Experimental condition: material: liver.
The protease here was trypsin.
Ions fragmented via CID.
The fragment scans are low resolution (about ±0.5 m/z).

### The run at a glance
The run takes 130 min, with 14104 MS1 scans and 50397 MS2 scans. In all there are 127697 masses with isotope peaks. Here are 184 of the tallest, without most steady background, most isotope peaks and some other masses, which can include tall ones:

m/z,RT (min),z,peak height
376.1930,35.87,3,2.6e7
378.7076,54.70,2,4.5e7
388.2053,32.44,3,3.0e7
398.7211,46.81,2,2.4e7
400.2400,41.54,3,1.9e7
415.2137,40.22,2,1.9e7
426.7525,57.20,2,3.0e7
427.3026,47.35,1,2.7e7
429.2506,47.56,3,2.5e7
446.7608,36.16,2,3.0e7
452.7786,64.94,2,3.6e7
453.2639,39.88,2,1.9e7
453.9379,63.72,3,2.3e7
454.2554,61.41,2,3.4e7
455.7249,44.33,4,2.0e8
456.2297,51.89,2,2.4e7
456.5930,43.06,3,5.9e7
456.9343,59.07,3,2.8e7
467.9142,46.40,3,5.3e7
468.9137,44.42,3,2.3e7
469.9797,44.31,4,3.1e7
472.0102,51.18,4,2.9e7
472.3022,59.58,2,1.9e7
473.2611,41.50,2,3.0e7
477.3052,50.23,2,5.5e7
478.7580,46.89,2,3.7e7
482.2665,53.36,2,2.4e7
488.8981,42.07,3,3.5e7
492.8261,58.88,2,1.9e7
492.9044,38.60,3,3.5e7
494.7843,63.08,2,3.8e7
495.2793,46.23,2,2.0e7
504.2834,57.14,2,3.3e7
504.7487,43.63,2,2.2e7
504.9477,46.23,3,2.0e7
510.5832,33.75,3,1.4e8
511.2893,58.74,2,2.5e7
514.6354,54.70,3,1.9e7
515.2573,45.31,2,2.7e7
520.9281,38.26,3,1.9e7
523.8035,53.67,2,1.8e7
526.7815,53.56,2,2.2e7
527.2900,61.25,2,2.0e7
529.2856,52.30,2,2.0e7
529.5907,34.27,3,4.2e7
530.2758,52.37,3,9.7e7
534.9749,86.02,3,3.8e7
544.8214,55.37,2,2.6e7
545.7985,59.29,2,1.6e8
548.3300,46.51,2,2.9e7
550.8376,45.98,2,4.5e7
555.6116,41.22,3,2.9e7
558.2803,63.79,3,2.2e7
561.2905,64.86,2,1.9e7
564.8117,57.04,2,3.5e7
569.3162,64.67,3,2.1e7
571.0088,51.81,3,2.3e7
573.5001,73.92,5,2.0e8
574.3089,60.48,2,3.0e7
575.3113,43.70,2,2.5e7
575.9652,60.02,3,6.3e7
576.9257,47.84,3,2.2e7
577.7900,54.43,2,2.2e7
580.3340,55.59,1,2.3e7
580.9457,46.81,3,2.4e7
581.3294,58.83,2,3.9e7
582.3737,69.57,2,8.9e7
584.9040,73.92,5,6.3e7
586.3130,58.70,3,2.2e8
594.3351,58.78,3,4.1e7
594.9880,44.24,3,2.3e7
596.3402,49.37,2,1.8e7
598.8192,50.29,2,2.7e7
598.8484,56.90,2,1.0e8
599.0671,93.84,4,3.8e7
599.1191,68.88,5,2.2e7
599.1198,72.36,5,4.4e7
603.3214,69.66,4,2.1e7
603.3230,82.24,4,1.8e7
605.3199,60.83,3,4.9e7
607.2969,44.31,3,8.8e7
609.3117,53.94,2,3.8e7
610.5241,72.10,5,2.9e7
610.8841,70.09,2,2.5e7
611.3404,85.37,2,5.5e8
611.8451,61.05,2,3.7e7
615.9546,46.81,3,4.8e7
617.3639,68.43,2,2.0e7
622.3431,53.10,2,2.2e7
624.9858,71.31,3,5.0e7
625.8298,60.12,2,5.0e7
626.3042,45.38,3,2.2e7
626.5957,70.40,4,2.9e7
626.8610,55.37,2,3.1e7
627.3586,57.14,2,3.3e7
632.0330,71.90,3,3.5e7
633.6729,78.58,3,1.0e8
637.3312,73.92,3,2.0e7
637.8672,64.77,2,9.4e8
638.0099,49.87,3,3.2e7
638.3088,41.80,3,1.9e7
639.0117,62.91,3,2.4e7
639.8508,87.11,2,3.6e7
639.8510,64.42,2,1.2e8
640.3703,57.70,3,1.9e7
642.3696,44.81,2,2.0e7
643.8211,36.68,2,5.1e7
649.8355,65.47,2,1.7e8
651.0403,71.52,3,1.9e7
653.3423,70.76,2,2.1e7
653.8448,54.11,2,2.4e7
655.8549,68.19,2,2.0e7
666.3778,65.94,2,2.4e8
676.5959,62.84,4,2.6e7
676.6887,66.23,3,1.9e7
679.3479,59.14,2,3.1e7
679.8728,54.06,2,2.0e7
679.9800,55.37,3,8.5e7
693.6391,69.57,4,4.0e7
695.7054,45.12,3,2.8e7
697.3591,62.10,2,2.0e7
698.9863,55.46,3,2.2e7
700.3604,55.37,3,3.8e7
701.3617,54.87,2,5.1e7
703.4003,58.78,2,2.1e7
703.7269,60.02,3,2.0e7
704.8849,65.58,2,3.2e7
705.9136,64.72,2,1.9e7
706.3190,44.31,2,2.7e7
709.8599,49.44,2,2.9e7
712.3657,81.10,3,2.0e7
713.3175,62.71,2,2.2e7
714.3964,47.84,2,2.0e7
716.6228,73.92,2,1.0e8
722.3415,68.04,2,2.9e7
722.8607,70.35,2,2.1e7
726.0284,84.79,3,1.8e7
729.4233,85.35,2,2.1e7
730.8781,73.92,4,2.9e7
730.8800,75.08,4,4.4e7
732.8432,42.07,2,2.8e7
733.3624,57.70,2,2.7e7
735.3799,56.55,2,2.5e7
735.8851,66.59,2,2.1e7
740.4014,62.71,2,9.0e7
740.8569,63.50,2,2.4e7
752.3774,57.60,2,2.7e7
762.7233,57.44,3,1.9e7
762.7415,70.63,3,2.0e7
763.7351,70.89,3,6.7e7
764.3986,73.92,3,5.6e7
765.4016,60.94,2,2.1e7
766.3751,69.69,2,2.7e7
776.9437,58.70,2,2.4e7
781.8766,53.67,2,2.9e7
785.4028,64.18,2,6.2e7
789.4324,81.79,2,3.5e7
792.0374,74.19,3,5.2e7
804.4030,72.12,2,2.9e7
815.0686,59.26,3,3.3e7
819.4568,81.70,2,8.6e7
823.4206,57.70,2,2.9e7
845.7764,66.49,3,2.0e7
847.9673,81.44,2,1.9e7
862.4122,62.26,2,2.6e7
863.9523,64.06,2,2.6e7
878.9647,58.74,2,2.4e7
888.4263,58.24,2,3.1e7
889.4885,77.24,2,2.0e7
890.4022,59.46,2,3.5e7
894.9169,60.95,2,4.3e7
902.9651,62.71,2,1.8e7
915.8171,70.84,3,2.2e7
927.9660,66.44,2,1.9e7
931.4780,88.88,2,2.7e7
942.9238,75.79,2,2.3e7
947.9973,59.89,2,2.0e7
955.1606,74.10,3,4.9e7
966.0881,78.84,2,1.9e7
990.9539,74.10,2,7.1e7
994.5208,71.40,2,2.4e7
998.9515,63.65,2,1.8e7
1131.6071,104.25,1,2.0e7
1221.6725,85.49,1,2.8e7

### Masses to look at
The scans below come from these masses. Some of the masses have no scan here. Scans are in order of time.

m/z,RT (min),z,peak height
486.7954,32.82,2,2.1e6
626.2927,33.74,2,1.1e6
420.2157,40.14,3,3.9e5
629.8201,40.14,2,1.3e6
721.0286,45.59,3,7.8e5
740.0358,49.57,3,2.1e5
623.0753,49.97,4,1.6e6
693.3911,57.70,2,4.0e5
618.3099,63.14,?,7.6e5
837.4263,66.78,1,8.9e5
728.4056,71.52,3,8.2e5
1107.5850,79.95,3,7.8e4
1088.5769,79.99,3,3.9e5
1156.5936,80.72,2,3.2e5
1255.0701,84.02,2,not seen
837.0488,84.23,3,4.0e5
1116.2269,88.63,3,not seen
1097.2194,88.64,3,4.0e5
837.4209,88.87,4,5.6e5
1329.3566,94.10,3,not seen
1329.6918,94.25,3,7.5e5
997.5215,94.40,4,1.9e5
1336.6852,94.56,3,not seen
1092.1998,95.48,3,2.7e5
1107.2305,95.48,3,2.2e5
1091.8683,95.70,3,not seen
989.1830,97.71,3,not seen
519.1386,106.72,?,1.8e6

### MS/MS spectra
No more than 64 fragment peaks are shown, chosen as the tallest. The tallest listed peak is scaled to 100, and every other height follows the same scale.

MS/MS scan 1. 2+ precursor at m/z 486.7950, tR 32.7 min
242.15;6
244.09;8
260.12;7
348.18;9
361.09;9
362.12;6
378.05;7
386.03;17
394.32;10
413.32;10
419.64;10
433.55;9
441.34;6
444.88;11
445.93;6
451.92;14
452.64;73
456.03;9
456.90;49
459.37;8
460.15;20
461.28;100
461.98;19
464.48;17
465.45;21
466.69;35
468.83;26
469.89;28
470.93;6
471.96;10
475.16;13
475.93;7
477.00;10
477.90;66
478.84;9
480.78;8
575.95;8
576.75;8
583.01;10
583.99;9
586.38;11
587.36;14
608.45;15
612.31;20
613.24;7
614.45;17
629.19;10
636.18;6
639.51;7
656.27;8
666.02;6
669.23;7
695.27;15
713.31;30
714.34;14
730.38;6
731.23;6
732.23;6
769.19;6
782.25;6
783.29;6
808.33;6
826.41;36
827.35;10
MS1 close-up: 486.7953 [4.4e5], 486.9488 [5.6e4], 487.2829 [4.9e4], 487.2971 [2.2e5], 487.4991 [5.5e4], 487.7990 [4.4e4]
Fragment annotation: none made
Best hit: none found

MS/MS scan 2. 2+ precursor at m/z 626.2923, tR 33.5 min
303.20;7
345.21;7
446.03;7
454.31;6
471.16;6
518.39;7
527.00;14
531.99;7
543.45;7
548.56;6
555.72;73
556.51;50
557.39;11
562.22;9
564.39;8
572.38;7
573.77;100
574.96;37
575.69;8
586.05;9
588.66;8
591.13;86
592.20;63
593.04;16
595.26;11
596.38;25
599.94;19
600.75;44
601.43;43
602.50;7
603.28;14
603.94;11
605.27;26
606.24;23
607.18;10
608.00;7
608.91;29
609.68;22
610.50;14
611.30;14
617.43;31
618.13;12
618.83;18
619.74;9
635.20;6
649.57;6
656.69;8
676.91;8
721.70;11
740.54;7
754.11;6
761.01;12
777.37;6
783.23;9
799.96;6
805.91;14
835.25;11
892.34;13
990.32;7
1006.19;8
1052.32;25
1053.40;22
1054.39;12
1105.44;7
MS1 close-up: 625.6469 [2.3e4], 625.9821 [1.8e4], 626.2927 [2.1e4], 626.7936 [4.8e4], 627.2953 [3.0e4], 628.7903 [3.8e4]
Fragment annotation: 345.21 -> y(3), 527.00 -> y(8)++, 531.99 -> b(5), 555.72 -> y(9)++, 591.13 -> y(10)++, 617.43 -> parent-H2O++, 892.34 -> y(7), 1006.19 -> b(9), 1052.32 -> y(8), 1105.44 -> b(10)
Best hit: AAGC[Carbamidomethyl]D[Carbamidomethyl]FNNVVK, probability 45% or [Carbamidomethyl]-AAGC[Carbamidomethyl]DFNNVVK, probability 20% or something unlisted, probability 35%

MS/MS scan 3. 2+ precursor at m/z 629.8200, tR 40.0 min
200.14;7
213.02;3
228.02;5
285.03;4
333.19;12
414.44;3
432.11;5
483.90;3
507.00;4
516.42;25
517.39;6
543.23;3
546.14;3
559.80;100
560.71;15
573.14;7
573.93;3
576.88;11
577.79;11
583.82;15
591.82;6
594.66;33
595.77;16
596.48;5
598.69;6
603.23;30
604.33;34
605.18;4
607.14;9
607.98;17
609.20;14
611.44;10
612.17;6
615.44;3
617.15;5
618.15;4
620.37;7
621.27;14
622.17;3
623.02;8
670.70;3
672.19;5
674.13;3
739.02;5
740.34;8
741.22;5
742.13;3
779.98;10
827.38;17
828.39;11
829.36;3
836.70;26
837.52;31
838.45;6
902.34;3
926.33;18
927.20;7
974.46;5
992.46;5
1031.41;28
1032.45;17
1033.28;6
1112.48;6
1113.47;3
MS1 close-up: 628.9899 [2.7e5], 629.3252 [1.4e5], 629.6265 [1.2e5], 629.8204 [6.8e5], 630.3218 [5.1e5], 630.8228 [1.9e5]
Fragment annotation: 200.14 -> a(2), 228.02 -> b(2), 285.03 -> b(3), 333.19 -> y(2), 516.42 -> y(9)++, 546.14 -> y(4), 603.23 -> y(5), 740.34 -> y(6), 827.38 -> y(7), 828.39 -> y(7) M+1, 926.33 -> b(9), 927.20 -> b(9) M+1, 974.46 -> y(8), 1031.41 -> y(9), 1032.45 -> y(9) M+1, 1112.48 -> b(10), 1113.47 -> b(10) M+1
Best hit: [Carbamidomethyl]-GIGFSHGNVWK, probability 85% or something unlisted, probability 15%

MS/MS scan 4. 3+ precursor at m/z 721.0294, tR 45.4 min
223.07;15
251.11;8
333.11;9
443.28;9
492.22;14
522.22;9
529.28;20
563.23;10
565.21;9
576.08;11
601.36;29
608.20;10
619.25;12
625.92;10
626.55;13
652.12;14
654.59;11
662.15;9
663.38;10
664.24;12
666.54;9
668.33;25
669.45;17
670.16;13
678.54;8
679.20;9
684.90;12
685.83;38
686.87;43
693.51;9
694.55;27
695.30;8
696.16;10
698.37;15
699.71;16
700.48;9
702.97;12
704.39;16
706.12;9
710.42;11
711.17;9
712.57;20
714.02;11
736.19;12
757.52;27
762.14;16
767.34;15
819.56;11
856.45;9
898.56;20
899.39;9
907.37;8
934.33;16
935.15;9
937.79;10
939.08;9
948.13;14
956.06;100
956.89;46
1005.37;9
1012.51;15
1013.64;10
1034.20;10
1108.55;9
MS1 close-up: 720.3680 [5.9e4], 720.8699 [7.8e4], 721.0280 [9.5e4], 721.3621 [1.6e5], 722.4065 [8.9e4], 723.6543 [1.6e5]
Fragment annotation: 223.07 -> a(2), 251.11 -> b(2), 529.28 -> y(5), 565.21 -> y(10)++ or b(10)-H2O++, 702.97 -> b(12)++, 710.42 -> y(12)++, 757.52 -> y(7), 819.56 -> y(14)++, 898.56 -> y(16)++, 937.79 -> b(17)++, 956.06 -> y(17)++, 1012.51 -> y(18)++
Best hit: HIDSASMYQNEKEVGLAIR, probability 99%

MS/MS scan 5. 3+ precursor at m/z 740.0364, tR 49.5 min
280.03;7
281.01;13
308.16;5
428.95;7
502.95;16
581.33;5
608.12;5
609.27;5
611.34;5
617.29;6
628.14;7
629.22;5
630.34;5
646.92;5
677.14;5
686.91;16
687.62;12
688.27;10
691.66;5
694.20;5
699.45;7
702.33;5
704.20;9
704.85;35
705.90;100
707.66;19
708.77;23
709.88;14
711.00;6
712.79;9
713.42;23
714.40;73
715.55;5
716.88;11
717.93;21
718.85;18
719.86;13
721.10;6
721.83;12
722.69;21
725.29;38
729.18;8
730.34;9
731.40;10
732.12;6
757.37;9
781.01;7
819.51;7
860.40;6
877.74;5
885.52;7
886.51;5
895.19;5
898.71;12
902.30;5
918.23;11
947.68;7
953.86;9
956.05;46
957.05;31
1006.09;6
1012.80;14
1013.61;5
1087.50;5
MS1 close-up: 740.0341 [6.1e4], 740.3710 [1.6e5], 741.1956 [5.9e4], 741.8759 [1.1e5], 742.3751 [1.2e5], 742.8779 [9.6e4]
Fragment annotation: 308.16 -> b(2), 581.33 -> b(5), 611.34 -> y(6)-NH3, 731.40 -> b(12)++, 757.37 -> y(7), 819.51 -> y(14)++, 885.52 -> y(8), 898.71 -> y(16)++, 956.05 -> y(17)++, 1012.80 -> y(18)++
Best hit: [Carbamidomethyl]-HIDSASMYQNEKEVGLAIR, probability 25% or H[Carbamidomethyl]IDSASMYQNEKEVGLAIR, probability 15% or something unlisted, probability 60%

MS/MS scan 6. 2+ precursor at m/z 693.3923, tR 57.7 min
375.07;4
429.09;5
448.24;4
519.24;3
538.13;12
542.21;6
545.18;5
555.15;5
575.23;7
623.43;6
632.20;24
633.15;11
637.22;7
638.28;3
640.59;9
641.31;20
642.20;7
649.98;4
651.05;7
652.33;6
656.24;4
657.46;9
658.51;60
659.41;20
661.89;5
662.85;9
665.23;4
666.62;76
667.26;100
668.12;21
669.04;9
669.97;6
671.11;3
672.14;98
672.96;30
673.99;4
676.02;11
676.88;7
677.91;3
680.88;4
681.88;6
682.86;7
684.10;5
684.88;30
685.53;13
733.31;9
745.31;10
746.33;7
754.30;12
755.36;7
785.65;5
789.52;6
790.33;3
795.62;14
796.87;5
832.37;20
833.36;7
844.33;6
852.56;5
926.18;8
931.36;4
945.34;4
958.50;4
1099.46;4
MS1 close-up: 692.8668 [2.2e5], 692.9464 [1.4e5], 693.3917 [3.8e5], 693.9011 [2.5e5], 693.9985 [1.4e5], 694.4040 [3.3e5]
Fragment annotation: 375.07 -> y(3), 429.09 -> b(4), 542.21 -> b(5), 575.23 -> y(5), 632.20 -> y(6), 633.15 -> y(6) M+1, 641.31 -> b(6), 642.20 -> b(6) M+1, 745.31 -> y(7), 754.30 -> b(7), 755.36 -> b(7) M+1, 844.33 -> y(8), 1099.46 -> y(11)
Best hit: [Carbamidomethyl]-TQAALVLGSLEAR, probability 40% or something unlisted, probability 60%

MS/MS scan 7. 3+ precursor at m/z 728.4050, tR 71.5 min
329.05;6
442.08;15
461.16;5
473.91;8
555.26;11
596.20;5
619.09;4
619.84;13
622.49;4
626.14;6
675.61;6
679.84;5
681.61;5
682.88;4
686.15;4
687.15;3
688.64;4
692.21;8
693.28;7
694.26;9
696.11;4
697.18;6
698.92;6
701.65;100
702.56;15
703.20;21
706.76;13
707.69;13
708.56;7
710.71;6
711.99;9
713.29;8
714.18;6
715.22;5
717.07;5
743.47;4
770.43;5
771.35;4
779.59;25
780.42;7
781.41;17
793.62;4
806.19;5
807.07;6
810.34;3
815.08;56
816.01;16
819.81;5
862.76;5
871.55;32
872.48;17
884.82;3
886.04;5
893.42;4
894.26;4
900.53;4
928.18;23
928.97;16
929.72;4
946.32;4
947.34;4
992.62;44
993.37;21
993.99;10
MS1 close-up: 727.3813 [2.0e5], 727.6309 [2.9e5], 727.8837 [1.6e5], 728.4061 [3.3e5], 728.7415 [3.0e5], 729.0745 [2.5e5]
Fragment annotation: 329.05 -> b(3), 442.08 -> b(4), 555.26 -> b(5), 622.49 -> y(12)++, 706.76 -> b(15)++, 779.59 -> y(15)++, 815.08 -> y(16)++, 871.55 -> y(17)++, 928.18 -> y(18)++, 992.62 -> y(19)++
Best hit: [Carbamidomethyl]-AAELIANSLATAGDGLIELRK, probability 35% or something unlisted, probability 65%

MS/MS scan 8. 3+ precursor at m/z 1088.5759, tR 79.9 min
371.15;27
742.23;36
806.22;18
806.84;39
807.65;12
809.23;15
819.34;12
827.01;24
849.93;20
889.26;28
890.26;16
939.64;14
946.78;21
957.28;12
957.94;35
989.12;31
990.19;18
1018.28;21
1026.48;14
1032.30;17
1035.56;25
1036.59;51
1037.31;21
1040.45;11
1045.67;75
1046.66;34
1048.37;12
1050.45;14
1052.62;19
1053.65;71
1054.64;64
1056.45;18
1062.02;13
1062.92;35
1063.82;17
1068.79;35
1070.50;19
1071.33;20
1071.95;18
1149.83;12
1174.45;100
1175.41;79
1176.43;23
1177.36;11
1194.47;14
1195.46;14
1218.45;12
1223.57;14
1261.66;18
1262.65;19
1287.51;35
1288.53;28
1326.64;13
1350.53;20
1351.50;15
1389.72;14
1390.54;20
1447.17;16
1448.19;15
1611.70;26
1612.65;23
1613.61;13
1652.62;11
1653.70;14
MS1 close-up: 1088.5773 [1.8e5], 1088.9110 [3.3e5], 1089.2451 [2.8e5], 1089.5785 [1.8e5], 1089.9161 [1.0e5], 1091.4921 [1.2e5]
Fragment annotation: 371.15 -> y(3), 742.23 -> y(7), 806.84 -> y(15)++, 819.34 -> b(7), 827.01 -> b(15)++, 849.93 -> y(16)++, 889.26 -> y(8), 890.26 -> y(8) M+1, 939.64 -> b(17)++, 957.94 -> y(18)++, 989.12 -> b(18)++, 1026.48 -> y(20)-H2O++ or y(28)+++, 1035.56 -> y(20)++, 1036.59 -> b(19)-H2O++, 1045.67 -> b(19)++, 1149.83 -> y(22)++, 1174.45 -> y(11), 1175.41 -> y(11) M+1, 1194.47 -> b(10), 1223.57 -> a(11) or y(23)++, 1261.66 -> b(23)++, 1287.51 -> y(12), 1288.53 -> y(12) M+1, 1350.53 -> b(12), 1351.50 -> b(12) M+1, 1389.72 -> b(26)++, 1447.17 -> b(27)++, 1611.70 -> y(15), 1612.65 -> y(15) M+1, 1652.62 -> b(15), 1653.70 -> b(15) M+1
Best hit: SVFKPFIFEVGVSQSPQVLSPTFGAQDPVR, probability 90%

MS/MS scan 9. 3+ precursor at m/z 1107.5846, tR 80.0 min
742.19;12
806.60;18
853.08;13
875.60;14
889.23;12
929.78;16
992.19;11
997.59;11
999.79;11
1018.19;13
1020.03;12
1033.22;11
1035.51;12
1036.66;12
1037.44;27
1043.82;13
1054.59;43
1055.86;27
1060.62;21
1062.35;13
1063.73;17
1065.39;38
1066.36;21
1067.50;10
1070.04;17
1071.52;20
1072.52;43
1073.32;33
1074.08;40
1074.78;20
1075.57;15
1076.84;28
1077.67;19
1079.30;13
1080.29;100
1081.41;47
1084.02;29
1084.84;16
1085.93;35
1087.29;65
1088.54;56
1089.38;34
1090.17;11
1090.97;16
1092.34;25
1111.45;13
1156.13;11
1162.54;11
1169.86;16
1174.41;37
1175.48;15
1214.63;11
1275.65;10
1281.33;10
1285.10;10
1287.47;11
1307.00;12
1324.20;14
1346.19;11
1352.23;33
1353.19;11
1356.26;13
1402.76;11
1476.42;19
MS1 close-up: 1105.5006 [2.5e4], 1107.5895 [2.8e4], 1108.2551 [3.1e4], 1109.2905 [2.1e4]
Fragment annotation: 742.19 -> y(7), 806.60 -> y(15)++, 1035.51 -> y(20)++, 1074.08 -> b(19)++, 1087.29 -> y(10), 1174.41 -> y(11), 1175.48 -> y(11) M+1
Best hit: [Carbamidomethyl]-SVFKPFIFEVGVSQSPQVLSPTFGAQDPVR, probability 35% or something unlisted, probability 65%

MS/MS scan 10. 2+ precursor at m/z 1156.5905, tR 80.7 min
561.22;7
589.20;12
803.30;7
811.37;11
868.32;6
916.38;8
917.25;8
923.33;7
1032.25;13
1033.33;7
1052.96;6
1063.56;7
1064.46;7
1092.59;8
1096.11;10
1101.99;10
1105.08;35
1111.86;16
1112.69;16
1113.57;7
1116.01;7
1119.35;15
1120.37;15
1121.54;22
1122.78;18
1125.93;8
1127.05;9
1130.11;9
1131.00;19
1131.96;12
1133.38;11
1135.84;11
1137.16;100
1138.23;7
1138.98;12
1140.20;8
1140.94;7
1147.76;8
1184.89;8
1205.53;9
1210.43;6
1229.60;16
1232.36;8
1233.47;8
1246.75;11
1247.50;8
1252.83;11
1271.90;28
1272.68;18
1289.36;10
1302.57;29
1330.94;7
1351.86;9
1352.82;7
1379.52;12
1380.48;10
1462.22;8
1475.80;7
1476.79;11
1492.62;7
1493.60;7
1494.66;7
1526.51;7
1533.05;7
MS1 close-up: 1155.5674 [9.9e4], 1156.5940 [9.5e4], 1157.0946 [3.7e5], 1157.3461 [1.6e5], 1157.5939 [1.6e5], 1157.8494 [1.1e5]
Fragment annotation: 589.20 -> b(6)-NH3, 803.30 -> b(8)-NH3, 916.38 -> b(9)-NH3, 1032.25 -> y(11), 1033.33 -> y(11) M+1, 1063.56 -> b(10)-NH3, 1092.59 -> y(22)++, 1119.35 -> y(12), 1232.36 -> y(13), 1379.52 -> y(14), 1380.48 -> y(14) M+1, 1492.62 -> y(15), 1493.60 -> y(15) M+1
Best hit: QPLGPIDVLFLSGGTDGQDGPTK, probability 90%

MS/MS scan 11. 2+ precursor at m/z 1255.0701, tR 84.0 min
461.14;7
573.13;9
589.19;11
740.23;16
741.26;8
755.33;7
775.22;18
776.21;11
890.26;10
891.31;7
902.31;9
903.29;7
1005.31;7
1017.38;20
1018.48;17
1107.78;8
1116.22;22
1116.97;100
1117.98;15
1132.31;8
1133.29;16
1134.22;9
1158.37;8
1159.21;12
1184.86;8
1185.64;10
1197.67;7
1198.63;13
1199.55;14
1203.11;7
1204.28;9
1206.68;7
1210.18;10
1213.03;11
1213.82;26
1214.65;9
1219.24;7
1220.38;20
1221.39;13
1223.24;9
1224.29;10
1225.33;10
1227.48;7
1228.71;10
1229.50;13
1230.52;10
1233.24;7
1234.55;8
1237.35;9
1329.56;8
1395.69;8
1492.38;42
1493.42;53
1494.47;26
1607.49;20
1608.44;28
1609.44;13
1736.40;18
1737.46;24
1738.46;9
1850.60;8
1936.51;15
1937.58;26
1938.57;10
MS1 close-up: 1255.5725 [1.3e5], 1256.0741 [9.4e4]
Fragment annotation: 461.14 -> y(3), 573.13 -> b(5), 589.19 -> y(5), 755.33 -> b(7)-H2O, 775.22 -> y(6), 776.21 -> y(6) M+1, 890.26 -> y(7), 891.31 -> y(7) M+1, 902.31 -> b(8), 1005.31 -> y(8), 1017.38 -> b(9), 1116.97 -> y(19)++, 1133.29 -> y(9), 1134.22 -> y(9) M+1, 1197.67 -> y(20)++, 1492.38 -> y(12), 1607.49 -> y(13), 1736.40 -> y(14), 1737.46 -> y(14) M+1, 1936.51 -> y(16)
Best hit: NYPVVSIEDPFDQDDWGAWQK, probability 99%

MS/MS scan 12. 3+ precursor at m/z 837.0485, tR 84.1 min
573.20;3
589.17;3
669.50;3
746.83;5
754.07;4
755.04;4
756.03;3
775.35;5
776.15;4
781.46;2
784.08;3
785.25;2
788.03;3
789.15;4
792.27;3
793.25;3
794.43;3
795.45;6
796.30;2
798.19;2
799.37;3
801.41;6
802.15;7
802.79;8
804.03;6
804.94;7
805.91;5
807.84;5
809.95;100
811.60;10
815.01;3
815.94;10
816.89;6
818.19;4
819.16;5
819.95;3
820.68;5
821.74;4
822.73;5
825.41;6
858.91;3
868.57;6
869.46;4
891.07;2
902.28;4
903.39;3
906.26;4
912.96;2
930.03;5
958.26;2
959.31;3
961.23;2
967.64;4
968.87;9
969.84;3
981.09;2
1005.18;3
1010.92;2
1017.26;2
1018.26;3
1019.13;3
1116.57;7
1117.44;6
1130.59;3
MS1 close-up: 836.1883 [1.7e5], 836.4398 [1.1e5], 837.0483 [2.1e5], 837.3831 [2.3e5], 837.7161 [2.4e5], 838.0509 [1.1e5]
Fragment annotation: 775.35 -> y(6), 809.95 -> b(14)++, 968.87 -> y(16)++
Best hit: NYPVVSIEDPFDQDDWGAWQK, probability 85% or something unlisted, probability 15%

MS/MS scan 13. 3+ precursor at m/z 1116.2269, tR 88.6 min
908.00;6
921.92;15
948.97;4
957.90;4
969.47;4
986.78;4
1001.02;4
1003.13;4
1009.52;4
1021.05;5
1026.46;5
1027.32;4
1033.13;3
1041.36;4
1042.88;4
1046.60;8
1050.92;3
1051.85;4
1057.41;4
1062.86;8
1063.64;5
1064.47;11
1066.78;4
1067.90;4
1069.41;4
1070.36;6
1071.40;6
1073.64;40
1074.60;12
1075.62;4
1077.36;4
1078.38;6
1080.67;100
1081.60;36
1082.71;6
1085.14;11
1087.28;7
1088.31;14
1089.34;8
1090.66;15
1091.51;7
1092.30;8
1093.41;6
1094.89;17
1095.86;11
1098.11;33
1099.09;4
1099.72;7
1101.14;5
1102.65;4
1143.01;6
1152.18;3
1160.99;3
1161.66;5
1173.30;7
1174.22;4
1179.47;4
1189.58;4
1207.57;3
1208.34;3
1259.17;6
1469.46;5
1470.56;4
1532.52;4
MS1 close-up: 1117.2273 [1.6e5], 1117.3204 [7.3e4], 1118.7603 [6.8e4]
Fragment annotation: none made
Best hit: no confident match

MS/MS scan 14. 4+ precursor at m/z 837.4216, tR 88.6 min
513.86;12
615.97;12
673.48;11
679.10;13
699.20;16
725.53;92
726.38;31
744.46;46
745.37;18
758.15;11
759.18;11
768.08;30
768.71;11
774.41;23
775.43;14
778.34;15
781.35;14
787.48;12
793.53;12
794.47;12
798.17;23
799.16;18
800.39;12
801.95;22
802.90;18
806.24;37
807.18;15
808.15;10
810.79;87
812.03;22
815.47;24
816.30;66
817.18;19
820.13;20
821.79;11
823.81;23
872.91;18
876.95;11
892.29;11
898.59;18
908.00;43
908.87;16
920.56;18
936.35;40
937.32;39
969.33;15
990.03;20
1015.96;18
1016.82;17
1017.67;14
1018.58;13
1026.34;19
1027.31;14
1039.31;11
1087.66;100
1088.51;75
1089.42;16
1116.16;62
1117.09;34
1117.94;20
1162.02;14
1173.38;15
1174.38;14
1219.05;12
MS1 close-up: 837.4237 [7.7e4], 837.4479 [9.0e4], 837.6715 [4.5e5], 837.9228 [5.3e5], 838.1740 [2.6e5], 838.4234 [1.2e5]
Fragment annotation: 513.86 -> b(9)++, 699.20 -> b(6), 725.53 -> y(18)+++, 781.35 -> b(7)-NH3, 815.47 -> b(14)++, 908.00 -> y(15)++, 1087.66 -> y(18)++
Best hit: [Carbamidomethyl]-RAEDGIVLDFPVYPTFPQDFHEVEDLIK, probability 30% or something unlisted, probability 70%

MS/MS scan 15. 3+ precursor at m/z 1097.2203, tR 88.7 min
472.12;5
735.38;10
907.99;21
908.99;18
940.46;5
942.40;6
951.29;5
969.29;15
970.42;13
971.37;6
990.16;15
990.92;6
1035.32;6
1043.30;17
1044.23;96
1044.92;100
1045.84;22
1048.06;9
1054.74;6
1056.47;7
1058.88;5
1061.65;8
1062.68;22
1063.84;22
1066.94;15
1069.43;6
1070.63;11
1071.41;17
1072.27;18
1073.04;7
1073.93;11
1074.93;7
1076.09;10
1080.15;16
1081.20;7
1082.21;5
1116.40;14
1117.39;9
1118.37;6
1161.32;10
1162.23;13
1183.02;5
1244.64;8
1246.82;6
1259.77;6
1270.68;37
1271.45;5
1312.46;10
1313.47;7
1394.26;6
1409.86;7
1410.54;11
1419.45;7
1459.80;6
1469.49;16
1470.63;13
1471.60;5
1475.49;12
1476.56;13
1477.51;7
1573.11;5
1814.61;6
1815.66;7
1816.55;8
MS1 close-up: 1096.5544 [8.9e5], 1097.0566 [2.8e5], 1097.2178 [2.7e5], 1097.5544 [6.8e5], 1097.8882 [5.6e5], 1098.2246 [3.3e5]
Fragment annotation: 472.12 -> b(4), 735.38 -> y(12)++, 907.99 -> y(15)++, 951.29 -> b(9)-H2O, 969.29 -> b(9), 1044.92 -> y(27)+++, 1072.27 -> b(19)-H2O++ or b(19)-NH3++, 1116.40 -> b(10), 1117.39 -> b(10) M+1, 1161.32 -> y(19)++, 1244.64 -> y(10), 1312.46 -> b(12), 1313.47 -> b(12) M+1, 1409.86 -> y(24)++, 1469.49 -> y(12), 1470.63 -> y(12) M+1, 1475.49 -> b(13), 1476.56 -> b(13) M+1, 1814.61 -> y(15), 1815.66 -> y(15) M+1
Best hit: RAEDGIVLDFPVYPTFPQDFHEVEDLIK, probability 90%

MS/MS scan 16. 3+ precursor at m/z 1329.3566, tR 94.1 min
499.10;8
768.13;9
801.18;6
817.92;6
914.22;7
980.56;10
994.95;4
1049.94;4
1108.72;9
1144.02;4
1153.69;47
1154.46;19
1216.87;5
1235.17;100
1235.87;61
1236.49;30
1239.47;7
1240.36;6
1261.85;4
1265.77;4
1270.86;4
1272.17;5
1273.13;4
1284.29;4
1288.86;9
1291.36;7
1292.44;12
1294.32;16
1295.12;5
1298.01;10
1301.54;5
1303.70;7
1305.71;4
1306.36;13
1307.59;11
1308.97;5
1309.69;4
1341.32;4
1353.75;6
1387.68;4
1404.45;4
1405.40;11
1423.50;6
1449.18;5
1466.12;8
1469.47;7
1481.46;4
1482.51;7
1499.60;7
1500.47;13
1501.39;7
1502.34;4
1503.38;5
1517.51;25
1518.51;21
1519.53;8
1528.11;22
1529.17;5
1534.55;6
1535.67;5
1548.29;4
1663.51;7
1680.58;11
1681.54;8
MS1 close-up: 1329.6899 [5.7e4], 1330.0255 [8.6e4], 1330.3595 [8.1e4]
Fragment annotation: 499.10 -> y(5), 768.13 -> y(15)++, 914.22 -> b(9)-H2O, 980.56 -> y(10), 1108.72 -> y(11), 1153.69 -> y(22)++, 1235.17 -> y(23)++, 1291.36 -> b(13), 1404.45 -> b(14), 1405.40 -> y(26)++, 1499.60 -> b(15)-H2O, 1500.47 -> b(15)-NH3, 1501.39 -> b(15)-NH3 M+1, 1517.51 -> b(15), 1518.51 -> b(15) M+1, 1528.11 -> y(29)++, 1534.55 -> y(15), 1535.67 -> y(15) M+1, 1680.58 -> b(16), 1681.54 -> b(16) M+1
Best hit: SWQTAASTVSASNLIYPIFVTDVPDDVQPIASLPGVAR, probability 90%

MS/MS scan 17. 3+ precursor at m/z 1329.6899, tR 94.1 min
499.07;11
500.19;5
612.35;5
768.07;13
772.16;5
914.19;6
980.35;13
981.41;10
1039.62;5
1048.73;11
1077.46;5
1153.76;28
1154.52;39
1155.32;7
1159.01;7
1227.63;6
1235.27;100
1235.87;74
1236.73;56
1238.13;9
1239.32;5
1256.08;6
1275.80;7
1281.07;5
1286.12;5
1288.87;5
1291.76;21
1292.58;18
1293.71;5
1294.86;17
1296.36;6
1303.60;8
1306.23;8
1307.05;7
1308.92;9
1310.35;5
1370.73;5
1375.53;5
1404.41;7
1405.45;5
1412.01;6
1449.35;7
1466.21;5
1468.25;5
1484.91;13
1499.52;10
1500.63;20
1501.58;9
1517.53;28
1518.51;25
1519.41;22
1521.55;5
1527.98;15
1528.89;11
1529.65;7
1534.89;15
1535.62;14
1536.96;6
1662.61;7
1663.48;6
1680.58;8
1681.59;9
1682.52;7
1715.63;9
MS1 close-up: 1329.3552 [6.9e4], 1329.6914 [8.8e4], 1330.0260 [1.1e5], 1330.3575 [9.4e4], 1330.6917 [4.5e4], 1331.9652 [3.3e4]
Relative to scan 16, this peptide measures about 1.00 Da heavier. Recurring here: that scan's y(5), y(10), y(15)++, y(22)++, y(23)++ and y(29)++.
Fragment annotation: 499.07 -> y(5), 500.19 -> y(5) M+1, 768.07 -> y(15)++, 914.19 -> b(9)-H2O, 980.35 -> y(10), 981.41 -> y(10) M+1, 1048.73 -> y(20)++, 1153.76 -> y(22)++, 1235.27 -> y(23)++, 1291.76 -> y(24)++, 1449.35 -> y(27)++, 1484.91 -> y(28)++, 1500.63 -> b(15)-H2O, 1501.58 -> b(15)-H2O M+1, 1517.53 -> y(15)-NH3, 1527.98 -> y(29)++, 1681.59 -> b(16), 1682.52 -> b(16) M+1
Best hit: SWQTAASTVSASN[Deamidated]LIYPIFVTDVPDDVQPIASLPGVAR, probability 75% or SWQTAASTVSASNLIYPIFVTDVPDDVQPIASLPGVAR isolated at M+1, probability 10% or something unlisted, probability 15%

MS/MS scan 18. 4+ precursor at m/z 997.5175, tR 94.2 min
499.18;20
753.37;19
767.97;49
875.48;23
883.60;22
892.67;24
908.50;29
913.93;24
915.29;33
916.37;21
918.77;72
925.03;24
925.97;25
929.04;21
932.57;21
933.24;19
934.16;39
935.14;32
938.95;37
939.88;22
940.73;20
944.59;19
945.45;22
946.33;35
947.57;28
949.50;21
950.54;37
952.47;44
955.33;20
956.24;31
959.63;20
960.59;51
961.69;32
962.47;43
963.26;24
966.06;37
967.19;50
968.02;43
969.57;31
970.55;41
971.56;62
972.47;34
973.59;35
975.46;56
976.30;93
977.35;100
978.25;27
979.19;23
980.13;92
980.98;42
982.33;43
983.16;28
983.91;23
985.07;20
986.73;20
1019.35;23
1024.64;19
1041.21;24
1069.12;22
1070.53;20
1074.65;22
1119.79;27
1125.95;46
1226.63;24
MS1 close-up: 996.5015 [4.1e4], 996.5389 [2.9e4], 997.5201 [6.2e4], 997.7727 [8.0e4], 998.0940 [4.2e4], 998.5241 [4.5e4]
Fragment annotation: 499.18 -> y(5), 753.37 -> y(8)-NH3, 883.60 -> y(9), 932.57 -> b(9), 975.46 -> y(19)++, 1019.35 -> b(10) or b(19)++, 1069.12 -> b(20)++, 1119.79 -> b(21)++
Best hit: SWQTAASTVSASNLIYPIFVTDVPDDVQPIASLPGVAR isolated at M+1, probability 30% or SWQTAASTVSASNLIYPIFVTDVPDDVQ[Deamidated]PIASLPGVAR, probability 20% or something unlisted, probability 50%

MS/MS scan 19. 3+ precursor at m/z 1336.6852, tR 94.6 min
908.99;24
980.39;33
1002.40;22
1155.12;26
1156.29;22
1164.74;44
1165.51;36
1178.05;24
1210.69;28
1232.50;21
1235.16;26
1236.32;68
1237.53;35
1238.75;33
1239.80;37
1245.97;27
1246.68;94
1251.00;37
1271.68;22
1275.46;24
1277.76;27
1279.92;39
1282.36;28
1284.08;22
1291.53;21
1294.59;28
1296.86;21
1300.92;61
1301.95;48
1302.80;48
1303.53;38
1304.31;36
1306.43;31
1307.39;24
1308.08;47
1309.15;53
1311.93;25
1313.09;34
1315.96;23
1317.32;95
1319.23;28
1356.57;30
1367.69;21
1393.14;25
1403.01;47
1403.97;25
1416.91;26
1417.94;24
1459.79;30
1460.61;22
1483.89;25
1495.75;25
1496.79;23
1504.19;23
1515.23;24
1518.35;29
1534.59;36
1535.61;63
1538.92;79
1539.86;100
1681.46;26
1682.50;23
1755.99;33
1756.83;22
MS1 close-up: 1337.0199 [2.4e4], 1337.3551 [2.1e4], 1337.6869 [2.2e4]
Fragment annotation: 980.39 -> y(10), 1002.40 -> b(10)-NH3, 1164.74 -> y(22)++, 1275.46 -> b(24)++, 1291.53 -> b(13), 1459.79 -> y(14) or y(27)++, 1495.75 -> y(28)++, 1515.23 -> b(28)++, 1538.92 -> y(29)++
Best hit: SWQTAASTVSASNLIYPIFVTDVPDDVQPIASLPGVAR, carrying a sodium ion in place of a proton (+21.982 Da) at an undetermined site, probability 35% or something unlisted, probability 65%

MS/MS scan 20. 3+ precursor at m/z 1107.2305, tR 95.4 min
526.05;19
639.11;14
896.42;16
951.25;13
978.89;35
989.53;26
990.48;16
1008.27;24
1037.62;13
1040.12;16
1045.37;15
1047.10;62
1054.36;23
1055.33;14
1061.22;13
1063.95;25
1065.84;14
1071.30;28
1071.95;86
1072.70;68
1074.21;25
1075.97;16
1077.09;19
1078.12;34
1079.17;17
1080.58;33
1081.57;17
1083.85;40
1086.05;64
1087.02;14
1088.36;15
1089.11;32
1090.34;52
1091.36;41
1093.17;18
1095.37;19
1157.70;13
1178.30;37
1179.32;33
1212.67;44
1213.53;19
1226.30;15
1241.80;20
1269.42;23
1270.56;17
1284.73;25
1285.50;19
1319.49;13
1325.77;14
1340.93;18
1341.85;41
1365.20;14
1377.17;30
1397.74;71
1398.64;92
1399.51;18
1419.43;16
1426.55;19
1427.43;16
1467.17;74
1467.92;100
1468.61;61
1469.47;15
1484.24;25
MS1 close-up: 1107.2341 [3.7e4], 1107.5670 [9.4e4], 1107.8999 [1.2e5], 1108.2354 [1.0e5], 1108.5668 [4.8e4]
Fragment annotation: 526.05 -> y(5), 639.11 -> y(6), 896.42 -> b(8), 978.89 -> y(25)+++, 1045.37 -> y(27)+++, 1047.10 -> b(28)+++, 1071.95 -> b(18)++, 1178.30 -> y(11), 1179.32 -> y(11) M+1, 1212.67 -> y(21)++, 1269.42 -> y(22)++, 1284.73 -> b(22)++, 1325.77 -> y(23)++, 1397.74 -> b(24)++, 1426.55 -> b(25)++, 1467.17 -> y(25)++, 1484.24 -> b(26)++
Best hit: VSSLPWLLPYWKDVEEAKPELSLLGDGDY, probability 90%

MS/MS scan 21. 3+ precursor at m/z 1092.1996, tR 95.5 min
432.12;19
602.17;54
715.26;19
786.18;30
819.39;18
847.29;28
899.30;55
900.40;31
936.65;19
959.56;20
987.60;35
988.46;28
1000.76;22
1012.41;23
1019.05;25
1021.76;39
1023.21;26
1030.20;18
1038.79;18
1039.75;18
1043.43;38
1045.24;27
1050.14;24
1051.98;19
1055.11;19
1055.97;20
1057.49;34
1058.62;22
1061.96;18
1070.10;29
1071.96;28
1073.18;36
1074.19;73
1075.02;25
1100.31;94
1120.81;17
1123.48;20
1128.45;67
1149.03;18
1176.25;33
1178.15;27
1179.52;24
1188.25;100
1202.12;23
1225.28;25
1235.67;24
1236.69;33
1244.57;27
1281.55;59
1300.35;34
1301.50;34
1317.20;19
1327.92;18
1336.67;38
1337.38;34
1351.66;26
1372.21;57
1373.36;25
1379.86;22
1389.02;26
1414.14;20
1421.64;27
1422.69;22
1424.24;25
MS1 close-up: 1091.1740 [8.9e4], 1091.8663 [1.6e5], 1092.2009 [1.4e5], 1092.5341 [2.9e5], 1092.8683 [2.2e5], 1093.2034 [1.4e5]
Fragment annotation: 432.12 -> y(4), 602.17 -> y(6), 715.26 -> y(7), 786.18 -> y(8), 899.30 -> y(9), 900.40 -> y(9) M+1, 936.65 -> y(19)++, 987.60 -> y(20)++, 1012.41 -> y(10), 1074.19 -> b(21)++, 1179.52 -> y(24)++, 1188.25 -> b(23)++, 1244.57 -> b(24)++, 1300.35 -> b(12), 1301.50 -> b(12) M+1, 1336.67 -> b(26)++, 1372.21 -> b(27)++, 1421.64 -> b(28)++
Best hit: DQALAEQC[Carbamidomethyl]LSALTQC[Carbamidomethyl]AASGDGNILALAVDAAR isolated at M+1, probability 90%

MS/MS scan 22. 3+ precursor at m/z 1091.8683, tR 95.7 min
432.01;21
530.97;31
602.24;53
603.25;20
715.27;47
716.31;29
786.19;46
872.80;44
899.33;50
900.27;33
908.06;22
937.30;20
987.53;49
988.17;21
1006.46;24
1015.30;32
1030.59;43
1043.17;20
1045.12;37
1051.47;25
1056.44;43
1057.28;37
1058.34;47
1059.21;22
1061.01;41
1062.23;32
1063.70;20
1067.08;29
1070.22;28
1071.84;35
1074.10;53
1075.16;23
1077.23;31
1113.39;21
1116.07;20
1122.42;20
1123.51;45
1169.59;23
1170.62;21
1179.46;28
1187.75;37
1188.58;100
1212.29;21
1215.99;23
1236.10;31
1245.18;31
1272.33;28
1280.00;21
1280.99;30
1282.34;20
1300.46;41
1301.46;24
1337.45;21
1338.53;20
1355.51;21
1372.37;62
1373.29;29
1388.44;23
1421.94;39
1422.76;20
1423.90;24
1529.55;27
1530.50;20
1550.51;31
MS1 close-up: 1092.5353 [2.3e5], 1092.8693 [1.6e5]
Fragment annotation: 432.01 -> y(4), 530.97 -> y(5), 602.24 -> y(6), 603.25 -> y(6) M+1, 715.27 -> y(7), 716.31 -> y(7) M+1, 786.19 -> y(8), 872.80 -> y(18)++, 899.33 -> y(9), 900.27 -> y(9) M+1, 937.30 -> y(19)++, 987.53 -> y(20)++, 988.17 -> b(19)++, 1074.10 -> b(21)++, 1122.42 -> b(22)-H2O++, 1123.51 -> y(23)++, 1179.46 -> y(24)++, 1187.75 -> b(23)++, 1280.00 -> b(25)++, 1282.34 -> b(12)-H2O, 1300.46 -> b(12), 1301.46 -> b(12) M+1, 1355.51 -> y(14), 1372.37 -> b(27)++, 1388.44 -> y(27)++, 1421.94 -> b(28)++, 1423.90 -> y(28)++, 1529.55 -> b(14), 1530.50 -> b(14) M+1, 1550.51 -> b(31)++
Best hit: DQALAEQC[Carbamidomethyl]LSALTQC[Carbamidomethyl]AASGDGNILALAVDAAR, probability 99%

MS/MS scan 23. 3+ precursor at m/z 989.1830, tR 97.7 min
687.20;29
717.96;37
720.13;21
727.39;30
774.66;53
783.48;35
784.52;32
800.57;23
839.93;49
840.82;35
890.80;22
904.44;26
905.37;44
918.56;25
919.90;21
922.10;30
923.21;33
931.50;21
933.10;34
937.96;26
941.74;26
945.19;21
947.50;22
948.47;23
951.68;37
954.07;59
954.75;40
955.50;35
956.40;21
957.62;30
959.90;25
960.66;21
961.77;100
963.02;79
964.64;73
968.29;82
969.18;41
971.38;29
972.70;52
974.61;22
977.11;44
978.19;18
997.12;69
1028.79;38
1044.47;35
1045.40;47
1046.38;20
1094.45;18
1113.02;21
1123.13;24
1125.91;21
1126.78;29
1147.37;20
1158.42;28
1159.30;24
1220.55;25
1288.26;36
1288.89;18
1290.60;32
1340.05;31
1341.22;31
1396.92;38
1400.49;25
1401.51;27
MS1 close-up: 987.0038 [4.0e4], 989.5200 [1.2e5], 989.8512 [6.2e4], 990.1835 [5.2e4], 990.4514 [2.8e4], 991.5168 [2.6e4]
Fragment annotation: 687.20 -> y(6), 783.48 -> b(14)++, 800.57 -> y(7), 839.93 -> b(15)++, 904.44 -> b(16)++, 947.50 -> y(8), 961.77 -> b(17)++, 1044.47 -> y(9), 1290.60 -> b(23)++, 1340.05 -> b(24)++
Best hit: [Carbamidomethyl]-LGDPAEYAHLVQTIIENPFLNGEVIR, probability 35% or something unlisted, probability 65%

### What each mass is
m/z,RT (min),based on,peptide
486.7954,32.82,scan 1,unknown
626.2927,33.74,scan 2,AAGC[Carbamidomethyl]D[Carbamidomethyl]FNNVVK (only a guess)
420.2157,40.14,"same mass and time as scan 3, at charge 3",[Carbamidomethyl]-GIGFSHGNVWK
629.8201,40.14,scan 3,[Carbamidomethyl]-GIGFSHGNVWK
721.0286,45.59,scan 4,HIDSASMYQNEKEVGLAIR
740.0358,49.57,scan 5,[Carbamidomethyl]-HIDSASMYQNEKEVGLAIR (only a guess)
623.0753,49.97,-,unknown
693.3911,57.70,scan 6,[Carbamidomethyl]-TQAALVLGSLEAR (only a guess)
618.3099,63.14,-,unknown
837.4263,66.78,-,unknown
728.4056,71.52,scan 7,[Carbamidomethyl]-AAELIANSLATAGDGLIELRK (only a guess)
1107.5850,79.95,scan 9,[Carbamidomethyl]-SVFKPFIFEVGVSQSPQVLSPTFGAQDPVR (only a guess)
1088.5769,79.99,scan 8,SVFKPFIFEVGVSQSPQVLSPTFGAQDPVR
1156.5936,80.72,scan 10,QPLGPIDVLFLSGGTDGQDGPTK
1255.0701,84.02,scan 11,NYPVVSIEDPFDQDDWGAWQK
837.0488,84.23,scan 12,NYPVVSIEDPFDQDDWGAWQK
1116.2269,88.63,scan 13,unknown
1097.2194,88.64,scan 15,RAEDGIVLDFPVYPTFPQDFHEVEDLIK
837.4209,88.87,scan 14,[Carbamidomethyl]-RAEDGIVLDFPVYPTFPQDFHEVEDLIK (only a guess)
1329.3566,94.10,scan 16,SWQTAASTVSASNLIYPIFVTDVPDDVQPIASLPGVAR
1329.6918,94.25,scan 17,SWQTAASTVSASN[Deamidated]LIYPIFVTDVPDDVQPIASLPGVAR (uncertain)
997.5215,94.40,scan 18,SWQTAASTVSASNLIYPIFVTDVPDDVQPIASLPGVAR isolated at M+1 (only a guess)
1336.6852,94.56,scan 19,"SWQTAASTVSASNLIYPIFVTDVPDDVQPIASLPGVAR, carrying a sodium ion in place of a proton (+21.982 Da) at an undetermined site (only a guess)"
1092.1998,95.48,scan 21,DQALAEQC[Carbamidomethyl]LSALTQC[Carbamidomethyl]AASGDGNILALAVDAAR isolated at M+1
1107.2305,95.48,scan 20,VSSLPWLLPYWKDVEEAKPELSLLGDGDY
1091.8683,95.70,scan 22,DQALAEQC[Carbamidomethyl]LSALTQC[Carbamidomethyl]AASGDGNILALAVDAAR
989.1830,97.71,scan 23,[Carbamidomethyl]-LGDPAEYAHLVQTIIENPFLNGEVIR (only a guess)
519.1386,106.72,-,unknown